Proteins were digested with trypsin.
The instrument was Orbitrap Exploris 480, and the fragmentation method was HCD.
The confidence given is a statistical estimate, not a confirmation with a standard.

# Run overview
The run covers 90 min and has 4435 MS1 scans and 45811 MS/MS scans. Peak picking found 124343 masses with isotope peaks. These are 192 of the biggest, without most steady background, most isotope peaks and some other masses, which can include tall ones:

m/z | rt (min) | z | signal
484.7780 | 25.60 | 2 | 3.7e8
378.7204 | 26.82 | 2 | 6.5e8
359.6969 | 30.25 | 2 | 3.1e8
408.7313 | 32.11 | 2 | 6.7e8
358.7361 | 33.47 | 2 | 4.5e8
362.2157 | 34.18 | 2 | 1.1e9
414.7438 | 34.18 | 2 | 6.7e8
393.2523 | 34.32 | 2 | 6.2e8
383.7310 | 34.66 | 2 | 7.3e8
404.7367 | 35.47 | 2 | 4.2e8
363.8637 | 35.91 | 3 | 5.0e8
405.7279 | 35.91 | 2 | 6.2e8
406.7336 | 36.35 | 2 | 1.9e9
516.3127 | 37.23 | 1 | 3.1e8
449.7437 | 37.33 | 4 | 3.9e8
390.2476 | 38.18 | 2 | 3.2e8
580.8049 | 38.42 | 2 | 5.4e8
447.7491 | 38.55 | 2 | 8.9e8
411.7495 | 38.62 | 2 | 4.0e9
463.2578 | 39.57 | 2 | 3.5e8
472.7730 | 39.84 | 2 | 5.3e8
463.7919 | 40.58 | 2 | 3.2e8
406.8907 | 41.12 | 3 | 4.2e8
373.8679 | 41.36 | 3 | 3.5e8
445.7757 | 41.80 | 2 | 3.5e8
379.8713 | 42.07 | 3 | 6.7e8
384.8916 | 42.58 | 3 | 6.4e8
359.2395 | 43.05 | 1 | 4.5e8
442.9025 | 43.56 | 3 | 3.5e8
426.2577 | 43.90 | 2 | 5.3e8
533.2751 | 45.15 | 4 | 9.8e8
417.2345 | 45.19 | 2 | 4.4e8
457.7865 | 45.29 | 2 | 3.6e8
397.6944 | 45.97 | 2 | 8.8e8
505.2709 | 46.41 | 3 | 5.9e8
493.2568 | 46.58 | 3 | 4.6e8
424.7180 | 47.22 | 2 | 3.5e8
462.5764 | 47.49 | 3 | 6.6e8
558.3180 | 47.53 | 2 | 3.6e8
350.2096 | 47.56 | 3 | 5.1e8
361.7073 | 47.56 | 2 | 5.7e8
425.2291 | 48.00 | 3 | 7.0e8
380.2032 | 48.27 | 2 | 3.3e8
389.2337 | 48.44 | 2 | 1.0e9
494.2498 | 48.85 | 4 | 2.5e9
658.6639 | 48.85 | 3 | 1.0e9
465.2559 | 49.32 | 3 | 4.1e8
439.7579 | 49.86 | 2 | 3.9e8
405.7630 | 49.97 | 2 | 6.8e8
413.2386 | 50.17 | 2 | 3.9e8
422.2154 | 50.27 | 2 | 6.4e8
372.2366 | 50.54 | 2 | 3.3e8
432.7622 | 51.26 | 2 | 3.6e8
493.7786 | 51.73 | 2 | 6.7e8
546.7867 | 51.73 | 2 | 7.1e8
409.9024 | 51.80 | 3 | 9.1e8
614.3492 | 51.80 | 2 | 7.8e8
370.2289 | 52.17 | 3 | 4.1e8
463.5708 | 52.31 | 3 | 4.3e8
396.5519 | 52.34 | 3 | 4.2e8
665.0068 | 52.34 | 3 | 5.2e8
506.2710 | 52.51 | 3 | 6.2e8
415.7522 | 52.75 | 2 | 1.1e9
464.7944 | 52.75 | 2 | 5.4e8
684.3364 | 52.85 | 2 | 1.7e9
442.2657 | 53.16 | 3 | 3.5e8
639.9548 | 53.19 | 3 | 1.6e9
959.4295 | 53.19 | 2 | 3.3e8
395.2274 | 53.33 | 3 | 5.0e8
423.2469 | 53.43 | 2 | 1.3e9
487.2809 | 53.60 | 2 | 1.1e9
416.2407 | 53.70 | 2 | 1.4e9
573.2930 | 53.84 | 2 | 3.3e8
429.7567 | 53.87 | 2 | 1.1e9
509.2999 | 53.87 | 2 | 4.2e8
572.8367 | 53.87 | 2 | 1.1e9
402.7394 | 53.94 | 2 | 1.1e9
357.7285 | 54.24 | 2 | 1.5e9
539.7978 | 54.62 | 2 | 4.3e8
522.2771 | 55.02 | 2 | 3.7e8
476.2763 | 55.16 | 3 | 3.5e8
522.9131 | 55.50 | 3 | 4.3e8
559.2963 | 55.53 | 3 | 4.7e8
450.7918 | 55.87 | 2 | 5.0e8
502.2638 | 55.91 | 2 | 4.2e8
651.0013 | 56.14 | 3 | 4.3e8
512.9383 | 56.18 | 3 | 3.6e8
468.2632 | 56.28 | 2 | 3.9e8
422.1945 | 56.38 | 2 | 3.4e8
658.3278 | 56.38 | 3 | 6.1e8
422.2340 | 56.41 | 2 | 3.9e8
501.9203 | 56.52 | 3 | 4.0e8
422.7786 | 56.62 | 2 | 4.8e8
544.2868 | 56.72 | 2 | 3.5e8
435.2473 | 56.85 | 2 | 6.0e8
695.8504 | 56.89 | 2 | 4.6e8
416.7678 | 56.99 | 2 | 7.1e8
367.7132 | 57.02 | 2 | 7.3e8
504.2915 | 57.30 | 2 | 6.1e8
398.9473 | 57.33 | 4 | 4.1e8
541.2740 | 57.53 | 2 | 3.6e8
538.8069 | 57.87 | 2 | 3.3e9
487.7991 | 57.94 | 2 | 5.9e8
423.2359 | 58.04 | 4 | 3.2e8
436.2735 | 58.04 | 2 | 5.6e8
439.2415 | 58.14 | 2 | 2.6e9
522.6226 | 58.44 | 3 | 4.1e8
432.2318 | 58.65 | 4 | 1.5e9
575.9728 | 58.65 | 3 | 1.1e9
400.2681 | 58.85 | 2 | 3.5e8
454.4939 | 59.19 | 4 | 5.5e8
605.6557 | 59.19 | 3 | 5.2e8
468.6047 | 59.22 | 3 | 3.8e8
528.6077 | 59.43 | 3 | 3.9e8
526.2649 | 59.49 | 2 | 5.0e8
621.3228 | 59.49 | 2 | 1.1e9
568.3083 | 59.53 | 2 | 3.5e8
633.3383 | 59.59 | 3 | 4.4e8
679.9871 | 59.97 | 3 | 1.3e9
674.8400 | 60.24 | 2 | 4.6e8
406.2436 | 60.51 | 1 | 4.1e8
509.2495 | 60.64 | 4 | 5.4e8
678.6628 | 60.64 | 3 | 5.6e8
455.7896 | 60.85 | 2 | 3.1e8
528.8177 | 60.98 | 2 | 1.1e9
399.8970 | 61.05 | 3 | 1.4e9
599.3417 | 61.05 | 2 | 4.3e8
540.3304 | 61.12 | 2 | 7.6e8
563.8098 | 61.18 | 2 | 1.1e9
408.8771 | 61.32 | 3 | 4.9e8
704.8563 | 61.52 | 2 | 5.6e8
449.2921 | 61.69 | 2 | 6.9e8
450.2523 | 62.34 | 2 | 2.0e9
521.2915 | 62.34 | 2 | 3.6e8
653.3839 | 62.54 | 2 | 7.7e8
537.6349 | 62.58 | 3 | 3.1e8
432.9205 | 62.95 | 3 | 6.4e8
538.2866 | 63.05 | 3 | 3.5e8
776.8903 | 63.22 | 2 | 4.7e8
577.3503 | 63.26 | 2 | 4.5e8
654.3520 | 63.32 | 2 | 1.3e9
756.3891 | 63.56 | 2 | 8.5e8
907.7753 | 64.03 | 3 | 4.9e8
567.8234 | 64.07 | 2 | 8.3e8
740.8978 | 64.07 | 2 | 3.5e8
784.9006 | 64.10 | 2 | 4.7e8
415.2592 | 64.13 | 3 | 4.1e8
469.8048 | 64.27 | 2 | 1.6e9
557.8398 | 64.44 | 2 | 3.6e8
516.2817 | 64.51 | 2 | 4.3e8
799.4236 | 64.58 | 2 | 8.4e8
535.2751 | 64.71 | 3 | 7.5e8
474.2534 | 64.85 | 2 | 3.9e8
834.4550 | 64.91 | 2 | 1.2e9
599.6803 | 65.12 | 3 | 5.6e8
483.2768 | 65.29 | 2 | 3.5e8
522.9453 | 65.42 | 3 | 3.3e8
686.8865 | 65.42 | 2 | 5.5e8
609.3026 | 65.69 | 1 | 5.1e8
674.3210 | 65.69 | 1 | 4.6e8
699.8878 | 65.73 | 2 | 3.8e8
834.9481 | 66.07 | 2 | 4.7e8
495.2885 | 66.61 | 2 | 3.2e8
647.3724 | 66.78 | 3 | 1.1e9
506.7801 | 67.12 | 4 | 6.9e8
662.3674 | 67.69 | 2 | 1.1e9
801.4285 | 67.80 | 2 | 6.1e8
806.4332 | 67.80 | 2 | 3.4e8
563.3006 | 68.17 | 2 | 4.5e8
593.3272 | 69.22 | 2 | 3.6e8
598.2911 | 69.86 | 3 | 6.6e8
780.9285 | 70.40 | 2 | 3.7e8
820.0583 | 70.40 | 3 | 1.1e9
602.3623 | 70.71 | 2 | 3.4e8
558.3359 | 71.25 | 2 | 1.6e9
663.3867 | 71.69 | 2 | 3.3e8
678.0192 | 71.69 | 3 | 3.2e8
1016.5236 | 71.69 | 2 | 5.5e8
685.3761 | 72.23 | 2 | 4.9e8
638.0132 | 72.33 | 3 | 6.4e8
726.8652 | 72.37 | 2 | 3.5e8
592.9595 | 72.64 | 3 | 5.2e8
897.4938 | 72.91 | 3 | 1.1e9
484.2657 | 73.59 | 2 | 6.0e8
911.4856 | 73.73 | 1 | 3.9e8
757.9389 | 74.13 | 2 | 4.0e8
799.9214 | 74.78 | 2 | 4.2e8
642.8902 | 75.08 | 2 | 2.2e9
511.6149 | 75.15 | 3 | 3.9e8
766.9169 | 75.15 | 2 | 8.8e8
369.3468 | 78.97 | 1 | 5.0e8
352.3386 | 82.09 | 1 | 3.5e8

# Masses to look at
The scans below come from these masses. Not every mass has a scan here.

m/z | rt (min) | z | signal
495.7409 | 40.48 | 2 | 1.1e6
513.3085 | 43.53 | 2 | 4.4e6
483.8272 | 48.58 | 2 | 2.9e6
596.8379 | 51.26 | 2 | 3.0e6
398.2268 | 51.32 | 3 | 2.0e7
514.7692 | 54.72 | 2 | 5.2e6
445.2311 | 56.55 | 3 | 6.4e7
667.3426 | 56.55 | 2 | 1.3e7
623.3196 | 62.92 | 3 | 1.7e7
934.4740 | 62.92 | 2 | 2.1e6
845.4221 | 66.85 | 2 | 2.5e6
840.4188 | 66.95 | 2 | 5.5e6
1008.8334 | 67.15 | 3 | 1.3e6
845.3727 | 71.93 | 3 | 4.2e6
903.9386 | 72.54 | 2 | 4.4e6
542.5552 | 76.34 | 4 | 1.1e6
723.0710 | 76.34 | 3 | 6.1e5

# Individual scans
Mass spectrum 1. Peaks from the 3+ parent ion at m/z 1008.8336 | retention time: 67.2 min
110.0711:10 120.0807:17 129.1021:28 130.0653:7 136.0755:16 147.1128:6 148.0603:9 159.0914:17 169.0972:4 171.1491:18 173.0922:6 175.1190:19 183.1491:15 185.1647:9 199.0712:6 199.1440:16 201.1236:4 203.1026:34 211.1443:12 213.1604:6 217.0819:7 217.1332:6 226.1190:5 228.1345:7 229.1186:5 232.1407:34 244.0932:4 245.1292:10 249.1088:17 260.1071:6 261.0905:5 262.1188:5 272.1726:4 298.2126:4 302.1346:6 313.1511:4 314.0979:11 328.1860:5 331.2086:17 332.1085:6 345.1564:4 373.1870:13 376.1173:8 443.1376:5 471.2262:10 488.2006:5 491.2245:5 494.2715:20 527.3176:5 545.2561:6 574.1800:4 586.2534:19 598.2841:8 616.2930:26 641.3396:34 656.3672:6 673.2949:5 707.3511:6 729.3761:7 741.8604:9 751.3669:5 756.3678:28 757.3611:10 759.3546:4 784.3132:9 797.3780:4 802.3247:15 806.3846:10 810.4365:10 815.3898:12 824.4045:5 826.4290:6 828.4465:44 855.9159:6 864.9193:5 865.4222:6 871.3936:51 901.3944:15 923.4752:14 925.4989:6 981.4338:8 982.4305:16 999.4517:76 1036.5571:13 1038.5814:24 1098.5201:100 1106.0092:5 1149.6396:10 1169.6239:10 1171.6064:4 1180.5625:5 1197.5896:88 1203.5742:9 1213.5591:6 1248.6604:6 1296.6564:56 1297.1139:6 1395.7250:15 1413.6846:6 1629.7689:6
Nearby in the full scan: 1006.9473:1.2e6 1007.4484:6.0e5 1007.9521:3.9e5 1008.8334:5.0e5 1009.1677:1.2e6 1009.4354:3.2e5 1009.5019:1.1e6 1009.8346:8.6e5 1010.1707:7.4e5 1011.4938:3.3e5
Marked peaks: 120.0807 [immonium F], 136.0755 [immonium Y], 169.0972 [int AP], 171.1491 [int VV-CO], 173.0922 [int TA], 175.1190 [y1], 183.1491 [int PI-CO], 185.1647 [a2], 199.0712 [int SE-H2O], 199.1440 [int VV], 201.1236 [int EV-CO], 211.1443 [int PI], 213.1604 [b2], 217.0819 [int SE], 228.1345 [int VQ], 229.1186 [int EV], 232.1407 [y2], 244.0932 [int QD], 261.0905 [int ME], 298.2126 [int VVV], 302.1346 [int ETA], 314.0979 [int EDS-H2O], 328.1860 [int EVV], 331.2086 [y3], 332.1085 [int EDS], 376.1173 [int MED], 471.2262 [int PIME], 491.2245 [y8-H2O++], 494.2715 [y4], 527.3176 [b5], 586.2534 [int PIMED], 641.3396 [y5], 656.3672 [b6], 707.3511 [b13++], 741.8604 [b14-H2O++], 756.3678 [y6], 806.3846 [b15-H2O++], 810.4365 [b8-H2O], 815.3898 [b15++], 828.4465 [b8], 855.9159 [b16-H2O++], 864.9193 [b16++], 865.4222 [b16++ isotope], 871.3936 [y7], 925.4989 [b9], 981.4338 [y8-H2O], 982.4305 [y8-NH3], 999.4517 [y8], 1038.5814 [b10], 1098.5201 [y9], 1169.6239 [b11], 1180.5625 [y10-NH3], 1197.5896 [y10], 1296.6564 [y11], 1395.7250 [y12], 1413.6846 [b13], 1629.7689 [b15]
Peptide matches:
  VIKGEETAPIMEDSEVVVVQDDFYVGR (confidence 99%)

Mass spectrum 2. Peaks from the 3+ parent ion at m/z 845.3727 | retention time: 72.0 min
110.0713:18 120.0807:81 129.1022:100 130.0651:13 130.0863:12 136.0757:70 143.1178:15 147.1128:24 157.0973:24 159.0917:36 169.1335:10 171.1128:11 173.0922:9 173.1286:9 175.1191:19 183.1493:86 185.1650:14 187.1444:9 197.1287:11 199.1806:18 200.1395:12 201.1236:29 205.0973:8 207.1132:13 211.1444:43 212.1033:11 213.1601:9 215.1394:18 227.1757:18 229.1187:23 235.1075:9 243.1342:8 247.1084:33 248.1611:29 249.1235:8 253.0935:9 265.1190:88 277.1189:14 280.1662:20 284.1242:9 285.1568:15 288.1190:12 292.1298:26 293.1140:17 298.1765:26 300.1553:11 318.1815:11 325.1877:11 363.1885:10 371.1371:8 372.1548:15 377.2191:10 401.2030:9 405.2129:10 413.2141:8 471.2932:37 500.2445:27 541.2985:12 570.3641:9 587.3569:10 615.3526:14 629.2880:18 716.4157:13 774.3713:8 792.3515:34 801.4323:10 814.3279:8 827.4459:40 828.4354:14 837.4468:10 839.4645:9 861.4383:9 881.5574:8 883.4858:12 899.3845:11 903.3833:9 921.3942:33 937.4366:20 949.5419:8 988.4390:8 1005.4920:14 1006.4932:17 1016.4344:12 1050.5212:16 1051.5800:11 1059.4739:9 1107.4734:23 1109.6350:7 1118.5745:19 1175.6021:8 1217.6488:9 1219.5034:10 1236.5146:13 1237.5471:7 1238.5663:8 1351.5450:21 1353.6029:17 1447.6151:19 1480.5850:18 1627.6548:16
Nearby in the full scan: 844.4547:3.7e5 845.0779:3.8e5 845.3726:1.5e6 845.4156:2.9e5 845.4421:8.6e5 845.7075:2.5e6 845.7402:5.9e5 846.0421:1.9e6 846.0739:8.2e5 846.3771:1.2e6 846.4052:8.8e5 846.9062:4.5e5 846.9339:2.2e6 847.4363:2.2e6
Marked peaks: 110.0713 [immonium H], 120.0807 [immonium F], 129.1022 [y1-H2O], 130.0863 [y1-NH3], 136.0757 [immonium Y], 147.1128 [y1], 159.0917 [immonium W], 173.0922 [y3-H2O++], 248.1611 [y2], 265.1190 [a2], 280.1662 [int PLS-H2O], 292.1298 [int SFG], 293.1140 [b2], 298.1765 [int PLS], 318.1815 [int FGL], 363.1885 [y3], 372.1548 [b3-H2O], 405.2129 [int LSFG], 500.2445 [y4], 615.3526 [int PLSFGL], 629.2880 [y5], 792.3515 [y6], 814.3279 [y12++], 899.3845 [y14++], 903.3833 [y7-H2O], 921.3942 [y7], 1016.4344 [y16++], 1107.4734 [y8], 1236.5146 [y9], 1351.5450 [y10], 1480.5850 [y11], 1627.6548 [y12]
Peptide matches:
  EYPLSFGLFEDEWEYEHDTK (confidence 99%)

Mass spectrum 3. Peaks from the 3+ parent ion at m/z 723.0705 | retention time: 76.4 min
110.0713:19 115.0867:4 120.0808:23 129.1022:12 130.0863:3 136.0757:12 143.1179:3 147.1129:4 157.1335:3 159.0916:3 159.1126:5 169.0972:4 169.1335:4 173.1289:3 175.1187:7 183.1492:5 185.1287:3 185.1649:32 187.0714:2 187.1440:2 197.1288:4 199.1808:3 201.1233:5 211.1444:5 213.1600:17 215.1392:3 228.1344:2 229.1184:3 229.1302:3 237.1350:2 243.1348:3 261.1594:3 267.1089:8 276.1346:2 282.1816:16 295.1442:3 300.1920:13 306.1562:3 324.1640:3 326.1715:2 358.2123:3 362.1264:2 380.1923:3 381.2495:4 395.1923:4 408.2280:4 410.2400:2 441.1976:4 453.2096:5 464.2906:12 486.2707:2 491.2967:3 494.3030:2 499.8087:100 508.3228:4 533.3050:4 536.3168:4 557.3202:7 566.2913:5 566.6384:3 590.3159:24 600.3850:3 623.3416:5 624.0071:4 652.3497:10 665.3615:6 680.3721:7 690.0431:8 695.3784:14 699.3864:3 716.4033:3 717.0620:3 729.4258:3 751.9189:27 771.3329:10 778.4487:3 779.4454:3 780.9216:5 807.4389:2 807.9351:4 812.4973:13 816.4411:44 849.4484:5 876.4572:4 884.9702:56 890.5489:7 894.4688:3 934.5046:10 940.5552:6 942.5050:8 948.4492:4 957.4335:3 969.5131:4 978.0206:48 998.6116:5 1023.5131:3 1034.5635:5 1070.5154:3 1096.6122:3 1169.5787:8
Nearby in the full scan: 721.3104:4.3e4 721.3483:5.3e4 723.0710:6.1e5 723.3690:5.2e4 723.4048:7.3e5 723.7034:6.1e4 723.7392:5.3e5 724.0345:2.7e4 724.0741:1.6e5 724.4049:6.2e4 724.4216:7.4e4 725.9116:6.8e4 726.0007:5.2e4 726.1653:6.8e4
Marked peaks: 110.0713 [immonium H], 120.0808 [immonium F], 173.1289 [int LS-CO], 185.1649 [a2], 201.1233 [int LS], 213.1600 [b2], 215.1392 [int EI-CO], 229.1184 [int DI], 229.1302 [y2-NH3], 237.1350 [int VH], 243.1348 [int EI], 261.1594 [int IF], 267.1089 [int HE], 282.1816 [b3-H2O], 300.1920 [b3], 306.1562 [int SVH-H2O], 324.1640 [int SVH], 380.1923 [int HEI], 381.2495 [b4-H2O], 453.2096 [int SVHE], 491.2967 [y8-NH3++], 499.8087 [y8++], 508.3228 [a5], 536.3168 [b5], 557.3202 [y9++], 600.3850 [y5], 623.3416 [y15+++], 652.3497 [y16+++], 665.3615 [b6], 690.0431 [y17+++], 695.3784 [y11++], 717.0620 [precursor-H2O+++], 729.4258 [y6], 751.9189 [y12++], 778.4487 [b7], 807.4389 [y13-H2O++], 807.9351 [y13-NH3++], 816.4411 [y13++], 876.4572 [y14-NH3++], 884.9702 [y14++], 934.5046 [y15++], 969.5131 [y16-NH3++], 978.0206 [y16++], 998.6116 [y8], 1034.5635 [y17++], 1096.6122 [y9-NH3], 1169.5787 [b10]
Peptide matches:
  VLSVHEIFEDIREQILRA (confidence 99%)

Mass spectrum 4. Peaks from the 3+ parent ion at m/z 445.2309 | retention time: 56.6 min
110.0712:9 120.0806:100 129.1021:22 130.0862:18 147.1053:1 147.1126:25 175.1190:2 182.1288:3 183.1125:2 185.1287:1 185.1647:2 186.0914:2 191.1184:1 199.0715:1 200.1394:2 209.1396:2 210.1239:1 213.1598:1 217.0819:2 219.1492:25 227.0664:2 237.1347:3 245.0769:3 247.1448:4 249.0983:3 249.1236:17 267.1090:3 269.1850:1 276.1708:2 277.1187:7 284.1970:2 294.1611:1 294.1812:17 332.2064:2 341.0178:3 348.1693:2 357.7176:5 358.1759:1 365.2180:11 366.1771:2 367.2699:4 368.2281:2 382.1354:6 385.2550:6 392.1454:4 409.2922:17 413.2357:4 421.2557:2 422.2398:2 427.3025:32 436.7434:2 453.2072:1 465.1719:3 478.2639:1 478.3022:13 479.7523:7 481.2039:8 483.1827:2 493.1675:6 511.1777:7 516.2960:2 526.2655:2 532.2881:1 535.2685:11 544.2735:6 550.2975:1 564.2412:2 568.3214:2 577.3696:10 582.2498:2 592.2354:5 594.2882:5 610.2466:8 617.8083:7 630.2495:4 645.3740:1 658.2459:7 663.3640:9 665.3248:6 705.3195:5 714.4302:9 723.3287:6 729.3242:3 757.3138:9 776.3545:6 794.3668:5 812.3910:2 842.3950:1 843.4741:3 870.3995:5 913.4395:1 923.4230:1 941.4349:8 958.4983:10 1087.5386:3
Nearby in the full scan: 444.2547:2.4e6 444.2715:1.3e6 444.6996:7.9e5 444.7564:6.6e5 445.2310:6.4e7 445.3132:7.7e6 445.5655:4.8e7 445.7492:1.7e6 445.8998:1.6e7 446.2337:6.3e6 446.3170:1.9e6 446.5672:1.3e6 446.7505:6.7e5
Marked peaks: 110.0712 [immonium H], 120.0806 [immonium F], 129.1021 [y1-H2O], 130.0862 [y1-NH3], 147.1126 [y1], 183.1125 [y3++], 185.1287 [int LA], 185.1647 [int VL-CO], 209.1396 [int HV-CO], 213.1598 [int VL], 217.0819 [int ED-CO], 219.1492 [a2], 227.0664 [int ED-H2O], 237.1347 [int HV], 245.0769 [int ED], 247.1448 [b2], 249.0983 [int EH-H2O], 249.1236 [int FE-CO], 267.1090 [int EH], 276.1708 [y2-H2O], 277.1187 [int FE], 284.1970 [int VLA], 294.1812 [y2], 348.1693 [int EHV-H2O], 357.7176 [y6++], 358.1759 [b3-H2O], 365.2180 [y3], 366.1771 [int EHV], 382.1354 [int DEH], 392.1454 [int FED], 413.2357 [y7-H2O++], 421.2557 [int HVLA], 422.2398 [y7++], 478.3022 [y4], 479.7523 [y8++], 481.2039 [int DEHV], 511.1777 [int EDEH], 535.2685 [y9-H2O++], 544.2735 [y9++], 577.3696 [y5], 594.2882 [b10++], 617.8083 [y10++], 714.4302 [y6], 729.3242 [a6], 757.3138 [b6], 843.4741 [y7], 958.4983 [y8], 1087.5386 [y9]
Peptide matches:
  VFEDEHVLAFK (confidence 99%)

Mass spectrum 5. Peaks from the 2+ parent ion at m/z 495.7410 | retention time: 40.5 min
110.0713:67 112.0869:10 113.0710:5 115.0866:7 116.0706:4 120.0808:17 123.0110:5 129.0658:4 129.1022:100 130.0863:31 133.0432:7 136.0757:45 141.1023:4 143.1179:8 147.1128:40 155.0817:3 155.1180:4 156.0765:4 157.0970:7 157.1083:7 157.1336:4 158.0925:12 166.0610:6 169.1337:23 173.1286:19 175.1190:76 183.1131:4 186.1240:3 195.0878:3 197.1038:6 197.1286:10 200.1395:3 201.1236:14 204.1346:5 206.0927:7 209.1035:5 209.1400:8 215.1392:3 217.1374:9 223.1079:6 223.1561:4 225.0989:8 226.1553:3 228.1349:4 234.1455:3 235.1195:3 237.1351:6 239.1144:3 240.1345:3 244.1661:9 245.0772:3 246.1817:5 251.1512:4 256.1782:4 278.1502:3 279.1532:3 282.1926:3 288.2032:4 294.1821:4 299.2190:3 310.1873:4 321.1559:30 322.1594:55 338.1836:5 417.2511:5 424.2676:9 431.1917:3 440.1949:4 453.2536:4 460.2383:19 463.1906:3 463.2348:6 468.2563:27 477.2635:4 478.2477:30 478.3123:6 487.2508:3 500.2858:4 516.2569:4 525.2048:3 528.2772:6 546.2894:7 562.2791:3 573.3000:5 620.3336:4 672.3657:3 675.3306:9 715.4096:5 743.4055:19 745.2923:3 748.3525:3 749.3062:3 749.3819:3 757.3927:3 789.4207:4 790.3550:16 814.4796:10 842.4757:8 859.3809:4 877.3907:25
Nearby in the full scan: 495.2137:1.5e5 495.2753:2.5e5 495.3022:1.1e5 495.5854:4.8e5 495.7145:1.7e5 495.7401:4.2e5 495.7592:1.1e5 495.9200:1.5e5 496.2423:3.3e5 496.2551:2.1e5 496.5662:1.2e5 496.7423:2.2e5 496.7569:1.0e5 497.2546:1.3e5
Marked peaks: 112.0869 [immonium R-NH3], 157.1083 [y1-H2O], 158.0925 [y1-NH3], 173.1286 [a2], 175.1190 [y1], 183.1131 [b2-H2O], 201.1236 [b2], 528.2772 [y4-H2O], 546.2894 [y4], 675.3306 [y5], 790.3550 [y6], 859.3809 [y7-H2O], 877.3907 [y7]
Peptide matches:
  LSDEEIER (confidence 98%)

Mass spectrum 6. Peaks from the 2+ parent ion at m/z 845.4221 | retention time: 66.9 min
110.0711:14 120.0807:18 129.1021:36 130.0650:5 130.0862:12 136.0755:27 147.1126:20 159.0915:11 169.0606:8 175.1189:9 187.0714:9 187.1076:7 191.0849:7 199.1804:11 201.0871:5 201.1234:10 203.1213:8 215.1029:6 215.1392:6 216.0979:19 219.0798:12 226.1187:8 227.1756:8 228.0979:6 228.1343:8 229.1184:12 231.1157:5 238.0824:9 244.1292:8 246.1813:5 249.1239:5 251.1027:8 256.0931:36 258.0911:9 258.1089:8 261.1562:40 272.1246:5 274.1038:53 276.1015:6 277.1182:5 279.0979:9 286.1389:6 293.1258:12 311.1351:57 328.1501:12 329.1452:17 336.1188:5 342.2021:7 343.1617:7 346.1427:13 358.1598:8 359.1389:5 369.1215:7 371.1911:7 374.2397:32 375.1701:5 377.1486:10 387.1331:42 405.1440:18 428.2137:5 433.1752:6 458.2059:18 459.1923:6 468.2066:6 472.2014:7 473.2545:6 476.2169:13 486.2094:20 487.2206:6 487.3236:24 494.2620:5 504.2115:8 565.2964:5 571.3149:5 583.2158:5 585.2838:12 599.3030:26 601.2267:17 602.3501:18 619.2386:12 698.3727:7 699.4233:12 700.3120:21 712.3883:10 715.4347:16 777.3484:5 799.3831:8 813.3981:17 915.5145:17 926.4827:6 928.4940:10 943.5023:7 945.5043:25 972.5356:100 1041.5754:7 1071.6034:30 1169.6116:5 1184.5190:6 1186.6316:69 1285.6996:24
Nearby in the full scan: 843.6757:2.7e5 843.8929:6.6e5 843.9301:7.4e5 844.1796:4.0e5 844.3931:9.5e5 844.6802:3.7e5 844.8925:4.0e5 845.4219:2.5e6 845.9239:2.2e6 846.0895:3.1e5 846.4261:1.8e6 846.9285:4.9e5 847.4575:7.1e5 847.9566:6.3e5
Marked peaks: 129.1021 [y1-H2O], 130.0862 [y1-NH3], 147.1126 [y1], 169.0606 [b2-H2O], 187.0714 [b2], 187.1076 [int VD-CO], 191.0849 [int SM-CO], 199.1804 [int II-CO], 201.0871 [int AE], 201.1234 [int LD-CO], 203.1213 [int MV-CO], 215.1029 [int VD], 219.0798 [int SM], 227.1756 [int II], 228.1343 [int IN], 229.1184 [int LD], 231.1157 [int MV], 244.1292 [y2-NH3], 256.0931 [b3-H2O], 258.0911 [int GSM-H2O], 258.1089 [int GAE], 261.1562 [y2], 272.1246 [int DVG], 274.1038 [b3], 276.1015 [int GSM], 342.2021 [int LDI], 343.1617 [int DVGA], 346.1427 [int MVD], 358.1598 [int ELD], 371.1911 [int VDVG], 374.2397 [y3], 375.1701 [int GSMV], 377.1486 [a4], 387.1331 [b4-H2O], 405.1440 [b4], 433.1752 [int SMVD], 476.2169 [a5], 487.3236 [y4], 504.2115 [b5], 601.2267 [b6-H2O], 602.3501 [y5], 619.2386 [b6], 715.4347 [y6], 915.5145 [y8], 972.5356 [y9], 1071.6034 [y10], 1169.6116 [y11-NH3], 1186.6316 [y11], 1285.6996 [y12]
Peptide matches:
  EGSMVDVGAELDIINK (confidence 99%)

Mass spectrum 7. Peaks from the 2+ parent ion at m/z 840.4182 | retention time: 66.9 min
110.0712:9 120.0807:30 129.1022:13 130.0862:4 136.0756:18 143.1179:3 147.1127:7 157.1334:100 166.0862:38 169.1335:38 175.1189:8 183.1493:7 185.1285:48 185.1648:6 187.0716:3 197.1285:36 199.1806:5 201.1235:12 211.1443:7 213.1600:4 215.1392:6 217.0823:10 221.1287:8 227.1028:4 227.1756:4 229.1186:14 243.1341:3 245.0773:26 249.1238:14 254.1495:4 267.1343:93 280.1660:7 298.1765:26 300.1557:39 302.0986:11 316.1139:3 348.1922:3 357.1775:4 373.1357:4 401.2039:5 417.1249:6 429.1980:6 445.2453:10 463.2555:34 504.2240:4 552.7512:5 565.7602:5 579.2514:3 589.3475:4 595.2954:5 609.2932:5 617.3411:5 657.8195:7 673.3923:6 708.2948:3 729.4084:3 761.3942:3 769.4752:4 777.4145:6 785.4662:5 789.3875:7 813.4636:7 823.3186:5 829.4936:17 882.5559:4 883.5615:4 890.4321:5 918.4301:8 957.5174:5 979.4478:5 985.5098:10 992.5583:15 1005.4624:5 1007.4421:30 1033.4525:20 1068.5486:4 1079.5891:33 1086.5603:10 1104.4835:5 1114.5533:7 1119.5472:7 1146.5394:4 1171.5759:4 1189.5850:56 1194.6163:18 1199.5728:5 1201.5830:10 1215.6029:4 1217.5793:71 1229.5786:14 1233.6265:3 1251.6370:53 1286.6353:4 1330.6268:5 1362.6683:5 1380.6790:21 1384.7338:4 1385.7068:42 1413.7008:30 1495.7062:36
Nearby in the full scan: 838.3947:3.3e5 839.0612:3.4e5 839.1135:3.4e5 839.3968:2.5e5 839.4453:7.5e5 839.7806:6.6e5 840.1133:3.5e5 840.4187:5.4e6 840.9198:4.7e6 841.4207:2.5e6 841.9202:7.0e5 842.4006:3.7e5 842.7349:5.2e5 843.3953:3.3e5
Marked peaks: 120.0807 [immonium F], 136.0756 [immonium Y], 157.1334 [a2], 166.0862 [y1], 169.1335 [int PV-CO], 183.1493 [int PL-CO], 185.1285 [b2], 187.0716 [int EG], 197.1285 [int PV], 201.1235 [int VT], 211.1443 [int PL], 217.0823 [int DE-CO], 229.1186 [int LD], 245.0773 [int DE], 249.1238 [y2-H2O], 267.1343 [y2], 280.1660 [int PVT-H2O], 298.1765 [int PVT], 300.1557 [b3], 302.0986 [int DEG], 348.1922 [y3-H2O], 401.2039 [a4], 417.1249 [int DEGD], 429.1980 [b4], 445.2453 [y4-H2O], 463.2555 [y4], 504.2240 [b9++], 552.7512 [b10++], 609.2932 [b11++], 657.8195 [b12++], 673.3923 [y6], 829.4936 [y7], 979.4478 [a9], 992.5583 [y8], 1007.4421 [b9], 1079.5891 [y9], 1189.5850 [a11], 1194.6163 [y10], 1199.5728 [b11-H2O], 1217.5793 [b11], 1233.6265 [y11-H2O], 1251.6370 [y11], 1362.6683 [y12-H2O], 1380.6790 [y12], 1385.7068 [a13], 1413.7008 [b13], 1495.7062 [y13]
Peptide matches:
  ALDEGDSYRPLPVTF (confidence 99%)

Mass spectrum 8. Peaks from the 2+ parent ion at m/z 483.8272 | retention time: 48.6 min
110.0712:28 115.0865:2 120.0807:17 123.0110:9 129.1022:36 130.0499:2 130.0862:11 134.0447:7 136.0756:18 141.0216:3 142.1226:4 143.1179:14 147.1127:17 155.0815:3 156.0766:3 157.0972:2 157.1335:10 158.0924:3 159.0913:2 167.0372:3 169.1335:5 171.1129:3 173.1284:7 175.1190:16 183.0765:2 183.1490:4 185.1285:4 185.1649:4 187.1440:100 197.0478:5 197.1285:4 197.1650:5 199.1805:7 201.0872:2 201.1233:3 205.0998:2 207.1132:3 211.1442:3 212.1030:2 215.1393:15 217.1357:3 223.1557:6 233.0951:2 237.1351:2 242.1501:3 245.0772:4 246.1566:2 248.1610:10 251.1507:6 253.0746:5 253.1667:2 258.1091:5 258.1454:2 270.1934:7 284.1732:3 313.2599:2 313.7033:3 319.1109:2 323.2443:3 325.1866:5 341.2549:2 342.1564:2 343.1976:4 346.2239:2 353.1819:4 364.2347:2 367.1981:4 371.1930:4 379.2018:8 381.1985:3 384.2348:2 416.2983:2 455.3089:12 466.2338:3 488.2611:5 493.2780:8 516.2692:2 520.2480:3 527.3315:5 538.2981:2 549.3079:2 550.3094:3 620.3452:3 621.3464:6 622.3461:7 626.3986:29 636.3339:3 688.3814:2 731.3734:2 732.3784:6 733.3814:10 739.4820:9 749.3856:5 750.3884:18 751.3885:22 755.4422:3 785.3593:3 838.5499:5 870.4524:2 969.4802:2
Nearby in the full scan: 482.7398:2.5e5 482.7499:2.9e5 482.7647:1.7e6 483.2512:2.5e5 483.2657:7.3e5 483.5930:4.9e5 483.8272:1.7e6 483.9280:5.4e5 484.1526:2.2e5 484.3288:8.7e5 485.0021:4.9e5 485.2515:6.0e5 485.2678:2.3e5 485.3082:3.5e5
Marked peaks: 158.0924 [y1-NH3], 175.1190 [y1], 211.1442 [b2-NH3], 246.1566 [y2], 313.2599 [a3], 313.7033 [y6++], 323.2443 [b3-H2O], 341.2549 [b3], 626.3986 [y6], 739.4820 [y7], 838.5499 [y8]
Peptide matches:
  KVIPVALAR (confidence 45%)
  KVIPVAIAR (confidence 45%)
The I/L forms fit the peaks equally well.
Likely also present: TIEAGIMTK/2 at m/z 482.26, with 147.1127 [y1], 215.1393 [b2], 248.1610 [y2], 379.2018 [y3], 549.3079 [y5], 620.3452 [y6], 749.3856 [y7]

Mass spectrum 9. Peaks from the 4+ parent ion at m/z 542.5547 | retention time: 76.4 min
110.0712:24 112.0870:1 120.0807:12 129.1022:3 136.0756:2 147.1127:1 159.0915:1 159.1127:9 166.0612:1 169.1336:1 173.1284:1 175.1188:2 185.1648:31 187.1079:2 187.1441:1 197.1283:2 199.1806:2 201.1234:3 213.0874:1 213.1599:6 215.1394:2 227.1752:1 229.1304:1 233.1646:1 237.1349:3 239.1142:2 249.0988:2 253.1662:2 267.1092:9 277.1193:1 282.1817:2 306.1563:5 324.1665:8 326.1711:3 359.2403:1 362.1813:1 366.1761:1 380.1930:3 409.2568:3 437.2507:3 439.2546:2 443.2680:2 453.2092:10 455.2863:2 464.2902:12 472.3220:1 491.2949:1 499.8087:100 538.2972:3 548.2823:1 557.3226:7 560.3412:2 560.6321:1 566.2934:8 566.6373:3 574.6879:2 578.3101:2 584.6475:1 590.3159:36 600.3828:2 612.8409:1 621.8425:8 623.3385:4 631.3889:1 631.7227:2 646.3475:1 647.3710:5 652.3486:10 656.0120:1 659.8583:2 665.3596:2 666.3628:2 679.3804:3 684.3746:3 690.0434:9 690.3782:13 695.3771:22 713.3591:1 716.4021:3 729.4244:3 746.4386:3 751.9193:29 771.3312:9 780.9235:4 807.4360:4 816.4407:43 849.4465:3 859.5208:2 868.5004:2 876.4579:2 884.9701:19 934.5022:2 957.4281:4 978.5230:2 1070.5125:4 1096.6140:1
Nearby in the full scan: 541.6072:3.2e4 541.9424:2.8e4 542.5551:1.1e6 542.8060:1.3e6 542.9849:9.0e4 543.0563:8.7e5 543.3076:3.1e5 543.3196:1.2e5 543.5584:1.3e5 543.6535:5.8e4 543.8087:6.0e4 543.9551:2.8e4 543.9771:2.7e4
Same neutral mass as scan 3, at another charge and at about the same time. The peaks in common include scan 3's y11++, y12++, y13++, y14++, y15++, y15+++, y16+++ and y17+++.
Marked peaks: 110.0712 [immonium H], 112.0870 [immonium R-NH3], 120.0807 [immonium F], 159.1127 [int SV-CO], 173.1284 [int LS-CO], 185.1648 [a2], 187.1079 [int SV], 199.1806 [int IL-CO], 201.1234 [int LS], 213.1599 [b2], 227.1752 [int IL], 229.1304 [y2-NH3], 237.1349 [int VH], 239.1142 [int HE-CO], 249.0988 [int HE-H2O], 267.1092 [int HE], 277.1193 [int FE], 282.1817 [b3-H2O], 306.1563 [int SVH-H2O], 324.1665 [int SVH], 359.2403 [y3], 362.1813 [int HEI-H2O], 366.1761 [int VHE], 380.1930 [int HEI], 437.2507 [int LSVH], 443.2680 [y7++], 453.2092 [int SVHE], 472.3220 [y4], 491.2949 [y8-NH3++], 499.8087 [y8++], 538.2972 [precursor-NH3++++], 557.3226 [y9++], 590.3159 [y14+++], 600.3828 [y5], 612.8409 [y10-H2O++], 621.8425 [y10++], 623.3385 [y15+++], 652.3486 [y16+++], 665.3596 [b6], 690.0434 [y17+++], 690.3782 [y17+++ isotope], 695.3771 [y11++], 729.4244 [y6], 751.9193 [y12++], 807.4360 [y13-H2O++], 816.4407 [y13++], 868.5004 [y7-NH3], 876.4579 [y14-NH3++], 884.9701 [y14++], 934.5022 [y15++], 1096.6140 [y9-NH3]
Peptide matches:
  VLSVHEIFEDIREQILRA (confidence 99%)

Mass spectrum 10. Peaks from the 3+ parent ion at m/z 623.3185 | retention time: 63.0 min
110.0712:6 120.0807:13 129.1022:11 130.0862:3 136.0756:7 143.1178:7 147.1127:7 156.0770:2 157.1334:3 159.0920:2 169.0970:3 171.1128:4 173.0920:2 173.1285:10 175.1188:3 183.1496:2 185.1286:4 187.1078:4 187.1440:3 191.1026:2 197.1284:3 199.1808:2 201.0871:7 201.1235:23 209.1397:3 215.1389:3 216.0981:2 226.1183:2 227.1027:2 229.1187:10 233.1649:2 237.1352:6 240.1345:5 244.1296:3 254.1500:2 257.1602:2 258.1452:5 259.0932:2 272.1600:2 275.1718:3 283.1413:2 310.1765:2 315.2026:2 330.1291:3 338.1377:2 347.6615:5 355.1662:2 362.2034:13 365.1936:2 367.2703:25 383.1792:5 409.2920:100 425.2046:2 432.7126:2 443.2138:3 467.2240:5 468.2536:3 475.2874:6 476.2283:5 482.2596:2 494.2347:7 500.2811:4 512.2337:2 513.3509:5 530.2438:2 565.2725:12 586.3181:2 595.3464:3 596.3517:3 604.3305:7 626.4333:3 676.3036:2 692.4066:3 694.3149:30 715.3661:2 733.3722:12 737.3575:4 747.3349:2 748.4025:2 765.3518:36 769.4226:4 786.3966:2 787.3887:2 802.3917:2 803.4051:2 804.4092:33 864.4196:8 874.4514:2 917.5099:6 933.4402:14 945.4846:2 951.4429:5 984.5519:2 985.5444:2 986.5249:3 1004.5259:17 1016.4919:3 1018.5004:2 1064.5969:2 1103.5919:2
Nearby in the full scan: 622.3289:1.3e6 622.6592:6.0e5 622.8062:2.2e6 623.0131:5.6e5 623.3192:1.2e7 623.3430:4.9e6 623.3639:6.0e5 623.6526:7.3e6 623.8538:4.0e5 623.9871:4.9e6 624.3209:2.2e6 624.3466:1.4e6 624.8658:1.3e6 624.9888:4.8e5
Marked peaks: 110.0712 [immonium H], 129.1022 [y1-H2O], 130.0862 [y1-NH3], 143.1178 [int AV-CO], 147.1127 [y1], 157.1334 [int IA-CO], 169.0970 [int VS-H2O], 171.1128 [int AV], 173.0920 [y3-NH3++], 173.1285 [int SI-CO], 185.1286 [int IA], 187.1078 [int VS], 201.0871 [int AE], 201.1235 [int SI], 209.1397 [a2], 216.0981 [int SQ], 237.1352 [b2], 254.1500 [int SIA-H2O], 257.1602 [y2-H2O], 258.1452 [y2-NH3], 259.0932 [int EE], 272.1600 [int SIA], 275.1718 [y2], 283.1413 [b6++], 330.1291 [int EAE], 347.6615 [b7++], 362.2034 [y3], 365.1936 [b4], 383.1792 [b8++], 432.7126 [b9++], 443.2138 [int IAEE], 467.2240 [b10-H2O++], 475.2874 [y4], 476.2283 [b10++], 494.2347 [b5], 565.2725 [b6], 586.3181 [y5-H2O], 604.3305 [y5], 676.3036 [b7-H2O], 694.3149 [b7], 715.3661 [y6-H2O], 733.3722 [y6], 737.3575 [a8], 747.3349 [b8-H2O], 765.3518 [b8], 786.3966 [y7-H2O], 787.3887 [y7-NH3], 804.4092 [y7], 864.4196 [b9], 933.4402 [b10-H2O], 1004.5259 [y9], 1103.5919 [y10]
Peptide matches:
  HVGAEAEAVSIAEELSQK (confidence 99%)

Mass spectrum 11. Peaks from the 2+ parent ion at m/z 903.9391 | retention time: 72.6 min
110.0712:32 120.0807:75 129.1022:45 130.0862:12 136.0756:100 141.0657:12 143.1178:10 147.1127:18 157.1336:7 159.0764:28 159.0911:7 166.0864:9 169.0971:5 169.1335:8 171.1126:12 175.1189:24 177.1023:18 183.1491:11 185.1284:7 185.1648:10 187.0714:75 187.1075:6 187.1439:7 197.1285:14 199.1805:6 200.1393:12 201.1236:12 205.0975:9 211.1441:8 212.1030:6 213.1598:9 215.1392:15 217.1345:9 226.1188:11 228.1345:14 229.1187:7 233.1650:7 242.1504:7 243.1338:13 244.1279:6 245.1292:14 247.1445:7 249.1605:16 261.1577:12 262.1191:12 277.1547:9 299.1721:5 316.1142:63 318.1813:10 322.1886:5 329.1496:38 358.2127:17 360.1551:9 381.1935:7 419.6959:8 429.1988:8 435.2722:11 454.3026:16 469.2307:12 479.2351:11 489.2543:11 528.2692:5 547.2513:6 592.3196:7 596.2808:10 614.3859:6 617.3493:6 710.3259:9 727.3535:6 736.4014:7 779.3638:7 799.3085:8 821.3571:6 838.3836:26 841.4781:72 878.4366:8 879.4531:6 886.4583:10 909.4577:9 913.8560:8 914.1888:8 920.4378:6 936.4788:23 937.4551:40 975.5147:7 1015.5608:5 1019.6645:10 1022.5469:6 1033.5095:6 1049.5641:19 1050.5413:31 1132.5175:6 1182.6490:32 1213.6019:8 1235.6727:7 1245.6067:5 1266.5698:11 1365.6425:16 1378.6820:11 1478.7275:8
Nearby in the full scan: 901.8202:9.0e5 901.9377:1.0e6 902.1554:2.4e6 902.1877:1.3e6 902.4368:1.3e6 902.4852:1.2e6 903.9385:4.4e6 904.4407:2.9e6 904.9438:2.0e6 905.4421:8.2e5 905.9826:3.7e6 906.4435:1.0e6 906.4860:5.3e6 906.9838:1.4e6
Marked peaks: 110.0712 [immonium H], 120.0807 [immonium F], 136.0756 [immonium Y], 159.0764 [a2], 166.0864 [y1], 187.0714 [b2], 316.1142 [b3], 329.1496 [y2], 358.2127 [int LPF], 360.1551 [int PFD], 429.1988 [b4], 469.2307 [int EELP], 479.2351 [int VHNQ], 596.2808 [int PFDVH], 710.3259 [int PFDVHN], 1266.5698 [b11], 1365.6425 [b12], 1378.6820 [y11], 1478.7275 [b13]
Peptide matches:
  GEELPFDVHNQVIYF (confidence 99%)

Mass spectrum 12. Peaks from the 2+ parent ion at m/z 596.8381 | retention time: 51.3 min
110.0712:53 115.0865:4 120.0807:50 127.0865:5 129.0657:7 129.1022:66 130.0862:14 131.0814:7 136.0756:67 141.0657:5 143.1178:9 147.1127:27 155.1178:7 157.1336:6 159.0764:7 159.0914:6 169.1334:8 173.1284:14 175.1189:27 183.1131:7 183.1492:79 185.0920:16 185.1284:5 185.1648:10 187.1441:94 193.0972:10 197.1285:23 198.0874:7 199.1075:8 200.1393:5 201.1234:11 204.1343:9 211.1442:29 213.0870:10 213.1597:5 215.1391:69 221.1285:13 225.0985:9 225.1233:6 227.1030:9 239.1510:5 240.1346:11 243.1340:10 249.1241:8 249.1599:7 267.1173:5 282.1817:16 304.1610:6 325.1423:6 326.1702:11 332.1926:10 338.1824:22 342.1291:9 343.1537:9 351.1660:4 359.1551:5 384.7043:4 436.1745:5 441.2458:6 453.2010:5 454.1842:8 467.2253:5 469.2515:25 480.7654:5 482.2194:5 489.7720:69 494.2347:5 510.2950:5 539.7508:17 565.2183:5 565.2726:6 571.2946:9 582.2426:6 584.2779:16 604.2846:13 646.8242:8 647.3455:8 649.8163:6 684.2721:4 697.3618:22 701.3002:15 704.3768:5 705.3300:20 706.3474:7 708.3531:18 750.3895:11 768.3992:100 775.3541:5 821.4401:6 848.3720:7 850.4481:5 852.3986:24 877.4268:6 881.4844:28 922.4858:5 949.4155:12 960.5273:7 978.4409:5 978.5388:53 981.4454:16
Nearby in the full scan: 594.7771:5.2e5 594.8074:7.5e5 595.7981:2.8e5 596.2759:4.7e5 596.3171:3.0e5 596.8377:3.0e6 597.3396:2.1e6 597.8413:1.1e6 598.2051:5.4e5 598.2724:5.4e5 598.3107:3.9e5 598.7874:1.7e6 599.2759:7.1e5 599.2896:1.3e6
Marked peaks: 110.0712 [immonium H], 129.0657 [int GA], 129.1022 [y1-H2O], 130.0862 [y1-NH3], 147.1127 [y1], 157.1336 [int IA-CO], 183.1492 [int LP-CO], 185.1284 [int IA], 187.1441 [a2], 197.1285 [b2-H2O], 204.1343 [y2], 211.1442 [int LP], 215.1391 [b2], 282.1817 [int PIA], 332.1926 [y4], 384.7043 [y8++], 441.2458 [y9++], 469.2515 [y5], 480.7654 [y10-H2O++], 489.7720 [y10++], 510.2950 [int PIALD], 584.2779 [y6], 697.3618 [y7], 750.3895 [y8-H2O], 768.3992 [y8], 881.4844 [y9], 960.5273 [y10-H2O], 978.5388 [y10]
Peptide matches:
  TLPIALDHGAGK (confidence 99%)

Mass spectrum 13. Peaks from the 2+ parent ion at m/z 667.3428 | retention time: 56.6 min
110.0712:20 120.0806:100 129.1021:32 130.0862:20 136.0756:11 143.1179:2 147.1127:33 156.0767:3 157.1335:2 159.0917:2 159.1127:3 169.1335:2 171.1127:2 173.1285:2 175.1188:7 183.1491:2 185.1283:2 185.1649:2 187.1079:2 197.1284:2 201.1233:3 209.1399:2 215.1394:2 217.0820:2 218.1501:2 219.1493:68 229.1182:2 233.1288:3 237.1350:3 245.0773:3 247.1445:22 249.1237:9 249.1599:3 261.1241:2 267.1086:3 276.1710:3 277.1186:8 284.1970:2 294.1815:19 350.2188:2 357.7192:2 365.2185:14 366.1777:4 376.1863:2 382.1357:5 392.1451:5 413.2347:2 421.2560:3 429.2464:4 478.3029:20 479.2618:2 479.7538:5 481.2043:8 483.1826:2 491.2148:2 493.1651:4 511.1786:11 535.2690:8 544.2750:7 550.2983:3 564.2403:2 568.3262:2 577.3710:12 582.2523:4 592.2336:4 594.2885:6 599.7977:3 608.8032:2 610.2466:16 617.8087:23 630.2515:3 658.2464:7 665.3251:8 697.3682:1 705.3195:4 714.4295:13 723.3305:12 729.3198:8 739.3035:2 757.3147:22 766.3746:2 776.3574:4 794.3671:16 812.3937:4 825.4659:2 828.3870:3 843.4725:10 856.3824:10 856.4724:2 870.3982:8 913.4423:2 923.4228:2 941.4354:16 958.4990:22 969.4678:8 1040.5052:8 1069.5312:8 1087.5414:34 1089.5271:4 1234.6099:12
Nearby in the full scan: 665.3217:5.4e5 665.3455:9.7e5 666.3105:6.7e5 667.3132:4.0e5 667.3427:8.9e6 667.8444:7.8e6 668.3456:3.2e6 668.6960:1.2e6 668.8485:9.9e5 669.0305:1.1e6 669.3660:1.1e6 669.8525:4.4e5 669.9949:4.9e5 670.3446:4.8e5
The same neutral mass as scan 4, in a different charge state and at about the same time. The peaks in common include scan 4's y6, y6++, y7, y8, y8++, y9, y9++ and y10++.
Marked peaks: 110.0712 [immonium H], 120.0806 [immonium F], 129.1021 [y1-H2O], 130.0862 [y1-NH3], 147.1127 [y1], 157.1335 [int LA-CO], 185.1283 [int LA], 209.1399 [int HV-CO], 217.0820 [int ED-CO], 219.1493 [a2], 237.1350 [int HV], 245.0773 [int ED], 247.1445 [b2], 249.1237 [int FE-CO], 267.1086 [int EH], 276.1710 [y2-H2O], 277.1186 [int FE], 284.1970 [int VLA], 294.1815 [y2], 350.2188 [int HVL], 357.7192 [y6++], 365.2185 [y3], 366.1777 [int EHV], 376.1863 [b3], 382.1357 [int DEH], 392.1451 [int FED], 413.2347 [y7-H2O++], 421.2560 [int HVLA], 478.3029 [y4], 479.2618 [int EHVL], 479.7538 [y8++], 481.2043 [int DEHV], 491.2148 [b4], 511.1786 [int EDEH], 535.2690 [y9-H2O++], 544.2750 [y9++], 577.3710 [y5], 594.2885 [b10++], 608.8032 [y10-H2O++], 617.8087 [y10++], 714.4295 [y6], 729.3198 [a6], 739.3035 [b6-H2O], 757.3147 [b6], 825.4659 [y7-H2O], 828.3870 [a7], 843.4725 [y7], 856.3824 [b7], 958.4990 [y8], 969.4678 [b8], 1040.5052 [b9], 1069.5312 [y9-H2O], 1087.5414 [y9], 1234.6099 [y10]
Peptide matches:
  VFEDEHVLAFK (confidence 99%)

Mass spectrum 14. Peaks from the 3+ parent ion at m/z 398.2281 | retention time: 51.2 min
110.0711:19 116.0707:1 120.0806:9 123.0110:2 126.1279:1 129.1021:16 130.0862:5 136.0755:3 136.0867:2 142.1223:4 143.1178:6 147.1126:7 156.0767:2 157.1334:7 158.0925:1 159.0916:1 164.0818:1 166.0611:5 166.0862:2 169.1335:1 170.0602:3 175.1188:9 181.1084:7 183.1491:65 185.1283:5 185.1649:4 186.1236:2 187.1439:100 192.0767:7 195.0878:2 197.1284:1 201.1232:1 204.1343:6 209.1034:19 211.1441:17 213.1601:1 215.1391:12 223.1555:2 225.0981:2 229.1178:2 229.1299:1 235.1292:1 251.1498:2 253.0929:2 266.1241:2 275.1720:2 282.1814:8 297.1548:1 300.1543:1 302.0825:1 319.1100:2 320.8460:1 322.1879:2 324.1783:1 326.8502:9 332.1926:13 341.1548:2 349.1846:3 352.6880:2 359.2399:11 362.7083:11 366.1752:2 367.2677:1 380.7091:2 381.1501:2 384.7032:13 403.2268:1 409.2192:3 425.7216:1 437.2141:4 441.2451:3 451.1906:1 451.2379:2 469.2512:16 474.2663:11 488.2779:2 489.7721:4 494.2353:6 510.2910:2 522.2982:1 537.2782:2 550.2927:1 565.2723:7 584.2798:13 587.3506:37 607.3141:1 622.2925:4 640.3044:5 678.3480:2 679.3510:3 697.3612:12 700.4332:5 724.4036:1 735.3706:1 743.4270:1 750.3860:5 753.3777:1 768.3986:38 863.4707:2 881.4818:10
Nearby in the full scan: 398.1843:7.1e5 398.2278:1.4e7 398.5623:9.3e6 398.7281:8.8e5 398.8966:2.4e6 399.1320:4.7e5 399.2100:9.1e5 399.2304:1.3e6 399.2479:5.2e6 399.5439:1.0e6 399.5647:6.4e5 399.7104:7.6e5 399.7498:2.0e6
Same neutral mass as scan 12, in a different charge state and at about the same time. Shared peaks include that scan's y5, y6, y7, y8, y8++, y9, y9++ and y10++.
Marked peaks: 110.0711 [immonium H], 129.1021 [y1-H2O], 130.0862 [y1-NH3], 147.1126 [y1], 157.1334 [int IA-CO], 183.1491 [int LP-CO], 185.1283 [int IA], 186.1236 [y2-H2O], 187.1439 [a2], 195.0878 [int HG], 197.1284 [b2-H2O], 201.1232 [int LD-CO], 204.1343 [y2], 211.1441 [int LP], 215.1391 [b2], 225.0981 [int DH-CO], 229.1178 [int LD], 235.1292 [y5++], 253.0929 [int DH], 266.1241 [int HGA], 275.1720 [y3], 282.1814 [int PIA], 300.1543 [int ALD], 326.8502 [y10+++], 332.1926 [y4], 349.1846 [y7++], 366.1752 [int LDH], 381.1501 [int DHGA], 384.7032 [y8++], 437.2141 [int ALDH], 441.2451 [y9++], 469.2512 [y5], 489.7721 [y10++], 510.2910 [int PIALD], 584.2798 [y6], 679.3510 [y7-H2O], 697.3612 [y7], 750.3860 [y8-H2O], 768.3986 [y8], 863.4707 [y9-H2O], 881.4818 [y9]
Peptide matches:
  TLPIALDHGAGK (confidence 99%)

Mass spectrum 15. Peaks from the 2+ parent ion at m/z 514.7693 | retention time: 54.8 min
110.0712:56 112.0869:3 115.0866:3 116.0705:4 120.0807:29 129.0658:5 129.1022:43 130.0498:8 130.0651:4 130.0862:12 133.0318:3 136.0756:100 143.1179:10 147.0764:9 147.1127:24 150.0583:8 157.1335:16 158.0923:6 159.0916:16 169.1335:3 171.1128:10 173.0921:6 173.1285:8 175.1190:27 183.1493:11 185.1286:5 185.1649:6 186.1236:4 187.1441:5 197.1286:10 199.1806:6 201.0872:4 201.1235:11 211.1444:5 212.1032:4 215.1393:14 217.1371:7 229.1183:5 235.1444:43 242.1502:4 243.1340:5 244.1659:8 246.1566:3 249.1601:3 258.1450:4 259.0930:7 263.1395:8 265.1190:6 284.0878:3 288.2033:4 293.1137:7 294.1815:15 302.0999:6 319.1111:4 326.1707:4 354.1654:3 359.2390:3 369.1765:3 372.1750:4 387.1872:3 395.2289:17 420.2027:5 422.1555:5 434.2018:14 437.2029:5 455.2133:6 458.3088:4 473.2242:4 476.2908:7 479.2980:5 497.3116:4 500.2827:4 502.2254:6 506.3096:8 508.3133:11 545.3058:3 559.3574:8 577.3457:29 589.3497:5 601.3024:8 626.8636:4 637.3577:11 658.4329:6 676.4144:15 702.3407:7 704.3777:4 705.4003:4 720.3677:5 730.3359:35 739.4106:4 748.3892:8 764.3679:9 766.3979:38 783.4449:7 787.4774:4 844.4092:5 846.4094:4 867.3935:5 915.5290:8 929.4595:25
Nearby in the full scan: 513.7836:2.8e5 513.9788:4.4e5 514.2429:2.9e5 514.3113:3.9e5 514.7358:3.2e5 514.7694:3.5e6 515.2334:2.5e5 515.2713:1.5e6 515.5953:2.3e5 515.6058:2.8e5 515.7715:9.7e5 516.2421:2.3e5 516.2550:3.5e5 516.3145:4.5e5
Marked peaks: 120.0807 [immonium F], 129.1022 [y1-H2O], 130.0862 [y1-NH3], 136.0756 [immonium Y], 147.1127 [y1], 235.1444 [a2], 263.1395 [b2], 294.1815 [y2], 354.1654 [int EEL-H2O], 372.1750 [int EEL], 395.2289 [y3], 422.1555 [int YEE], 473.2242 [int EELT], 508.3133 [y4], 637.3577 [y5], 748.3892 [y6-H2O], 766.3979 [y6], 929.4595 [y7]
Peptide matches:
  VYEELTFK (confidence 99%)

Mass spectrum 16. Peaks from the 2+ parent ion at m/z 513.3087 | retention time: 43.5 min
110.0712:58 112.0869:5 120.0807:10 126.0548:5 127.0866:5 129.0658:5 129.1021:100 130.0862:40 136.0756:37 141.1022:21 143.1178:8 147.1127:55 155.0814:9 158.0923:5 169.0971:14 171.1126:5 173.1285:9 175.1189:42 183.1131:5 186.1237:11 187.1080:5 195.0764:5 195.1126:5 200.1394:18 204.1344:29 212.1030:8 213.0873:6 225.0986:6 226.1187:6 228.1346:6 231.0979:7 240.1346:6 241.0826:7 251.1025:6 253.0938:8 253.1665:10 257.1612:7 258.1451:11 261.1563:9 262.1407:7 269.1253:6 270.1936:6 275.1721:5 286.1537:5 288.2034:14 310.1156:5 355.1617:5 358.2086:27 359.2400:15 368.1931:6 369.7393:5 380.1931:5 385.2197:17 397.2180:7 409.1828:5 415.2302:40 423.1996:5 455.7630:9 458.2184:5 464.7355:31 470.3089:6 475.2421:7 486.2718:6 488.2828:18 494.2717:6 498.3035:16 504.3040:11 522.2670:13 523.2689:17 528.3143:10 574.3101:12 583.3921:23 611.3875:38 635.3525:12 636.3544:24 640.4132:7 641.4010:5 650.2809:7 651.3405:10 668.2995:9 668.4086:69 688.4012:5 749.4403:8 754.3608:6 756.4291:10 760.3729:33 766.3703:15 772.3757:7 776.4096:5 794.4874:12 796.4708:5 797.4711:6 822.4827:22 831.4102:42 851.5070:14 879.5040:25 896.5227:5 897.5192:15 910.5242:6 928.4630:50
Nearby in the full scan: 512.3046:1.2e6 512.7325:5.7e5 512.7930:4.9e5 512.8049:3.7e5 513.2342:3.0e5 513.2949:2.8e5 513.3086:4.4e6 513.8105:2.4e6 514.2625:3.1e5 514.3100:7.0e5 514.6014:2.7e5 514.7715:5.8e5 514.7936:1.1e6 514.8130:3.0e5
Marked peaks: 112.0869 [immonium R-NH3], 129.1021 [y1-H2O], 130.0862 [y1-NH3], 147.1127 [y1], 186.1237 [y2-H2O], 187.1080 [y2-NH3], 204.1344 [y2], 212.1030 [int GPG], 253.1665 [b2-NH3], 261.1563 [y3], 269.1253 [int GPGG], 270.1936 [b2], 358.2086 [y4], 368.1931 [b3-NH3], 385.2197 [b3], 415.2302 [y5], 470.3089 [a4], 498.3035 [b4], 504.3040 [precursor-H2O++], 528.3143 [y6], 583.3921 [a5], 611.3875 [b5], 640.4132 [a6], 641.4010 [y7], 668.4086 [b6], 756.4291 [y8], 794.4874 [a8], 822.4827 [b8], 851.5070 [a9], 879.5040 [b9]
Peptide matches:
  IRDIIGPGGK (confidence 99%)

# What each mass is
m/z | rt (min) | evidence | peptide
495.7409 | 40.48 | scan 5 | LSDEEIER
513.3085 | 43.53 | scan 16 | IRDIIGPGGK
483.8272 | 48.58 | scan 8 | KVIPVALAR (I or L uncertain)
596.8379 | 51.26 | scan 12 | TLPIALDHGAGK
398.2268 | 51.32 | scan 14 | TLPIALDHGAGK
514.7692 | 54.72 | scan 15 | VYEELTFK
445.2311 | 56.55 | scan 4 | VFEDEHVLAFK
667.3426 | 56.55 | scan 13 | VFEDEHVLAFK
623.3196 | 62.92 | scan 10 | HVGAEAEAVSIAEELSQK
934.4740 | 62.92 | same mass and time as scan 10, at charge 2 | HVGAEAEAVSIAEELSQK
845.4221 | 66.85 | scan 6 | EGSMVDVGAELDIINK
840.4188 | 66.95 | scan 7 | ALDEGDSYRPLPVTF
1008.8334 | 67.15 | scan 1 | VIKGEETAPIMEDSEVVVVQDDFYVGR
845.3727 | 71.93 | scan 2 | EYPLSFGLFEDEWEYEHDTK
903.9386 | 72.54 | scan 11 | GEELPFDVHNQVIYF
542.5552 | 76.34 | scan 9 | VLSVHEIFEDIREQILRA
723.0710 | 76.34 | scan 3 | VLSVHEIFEDIREQILRA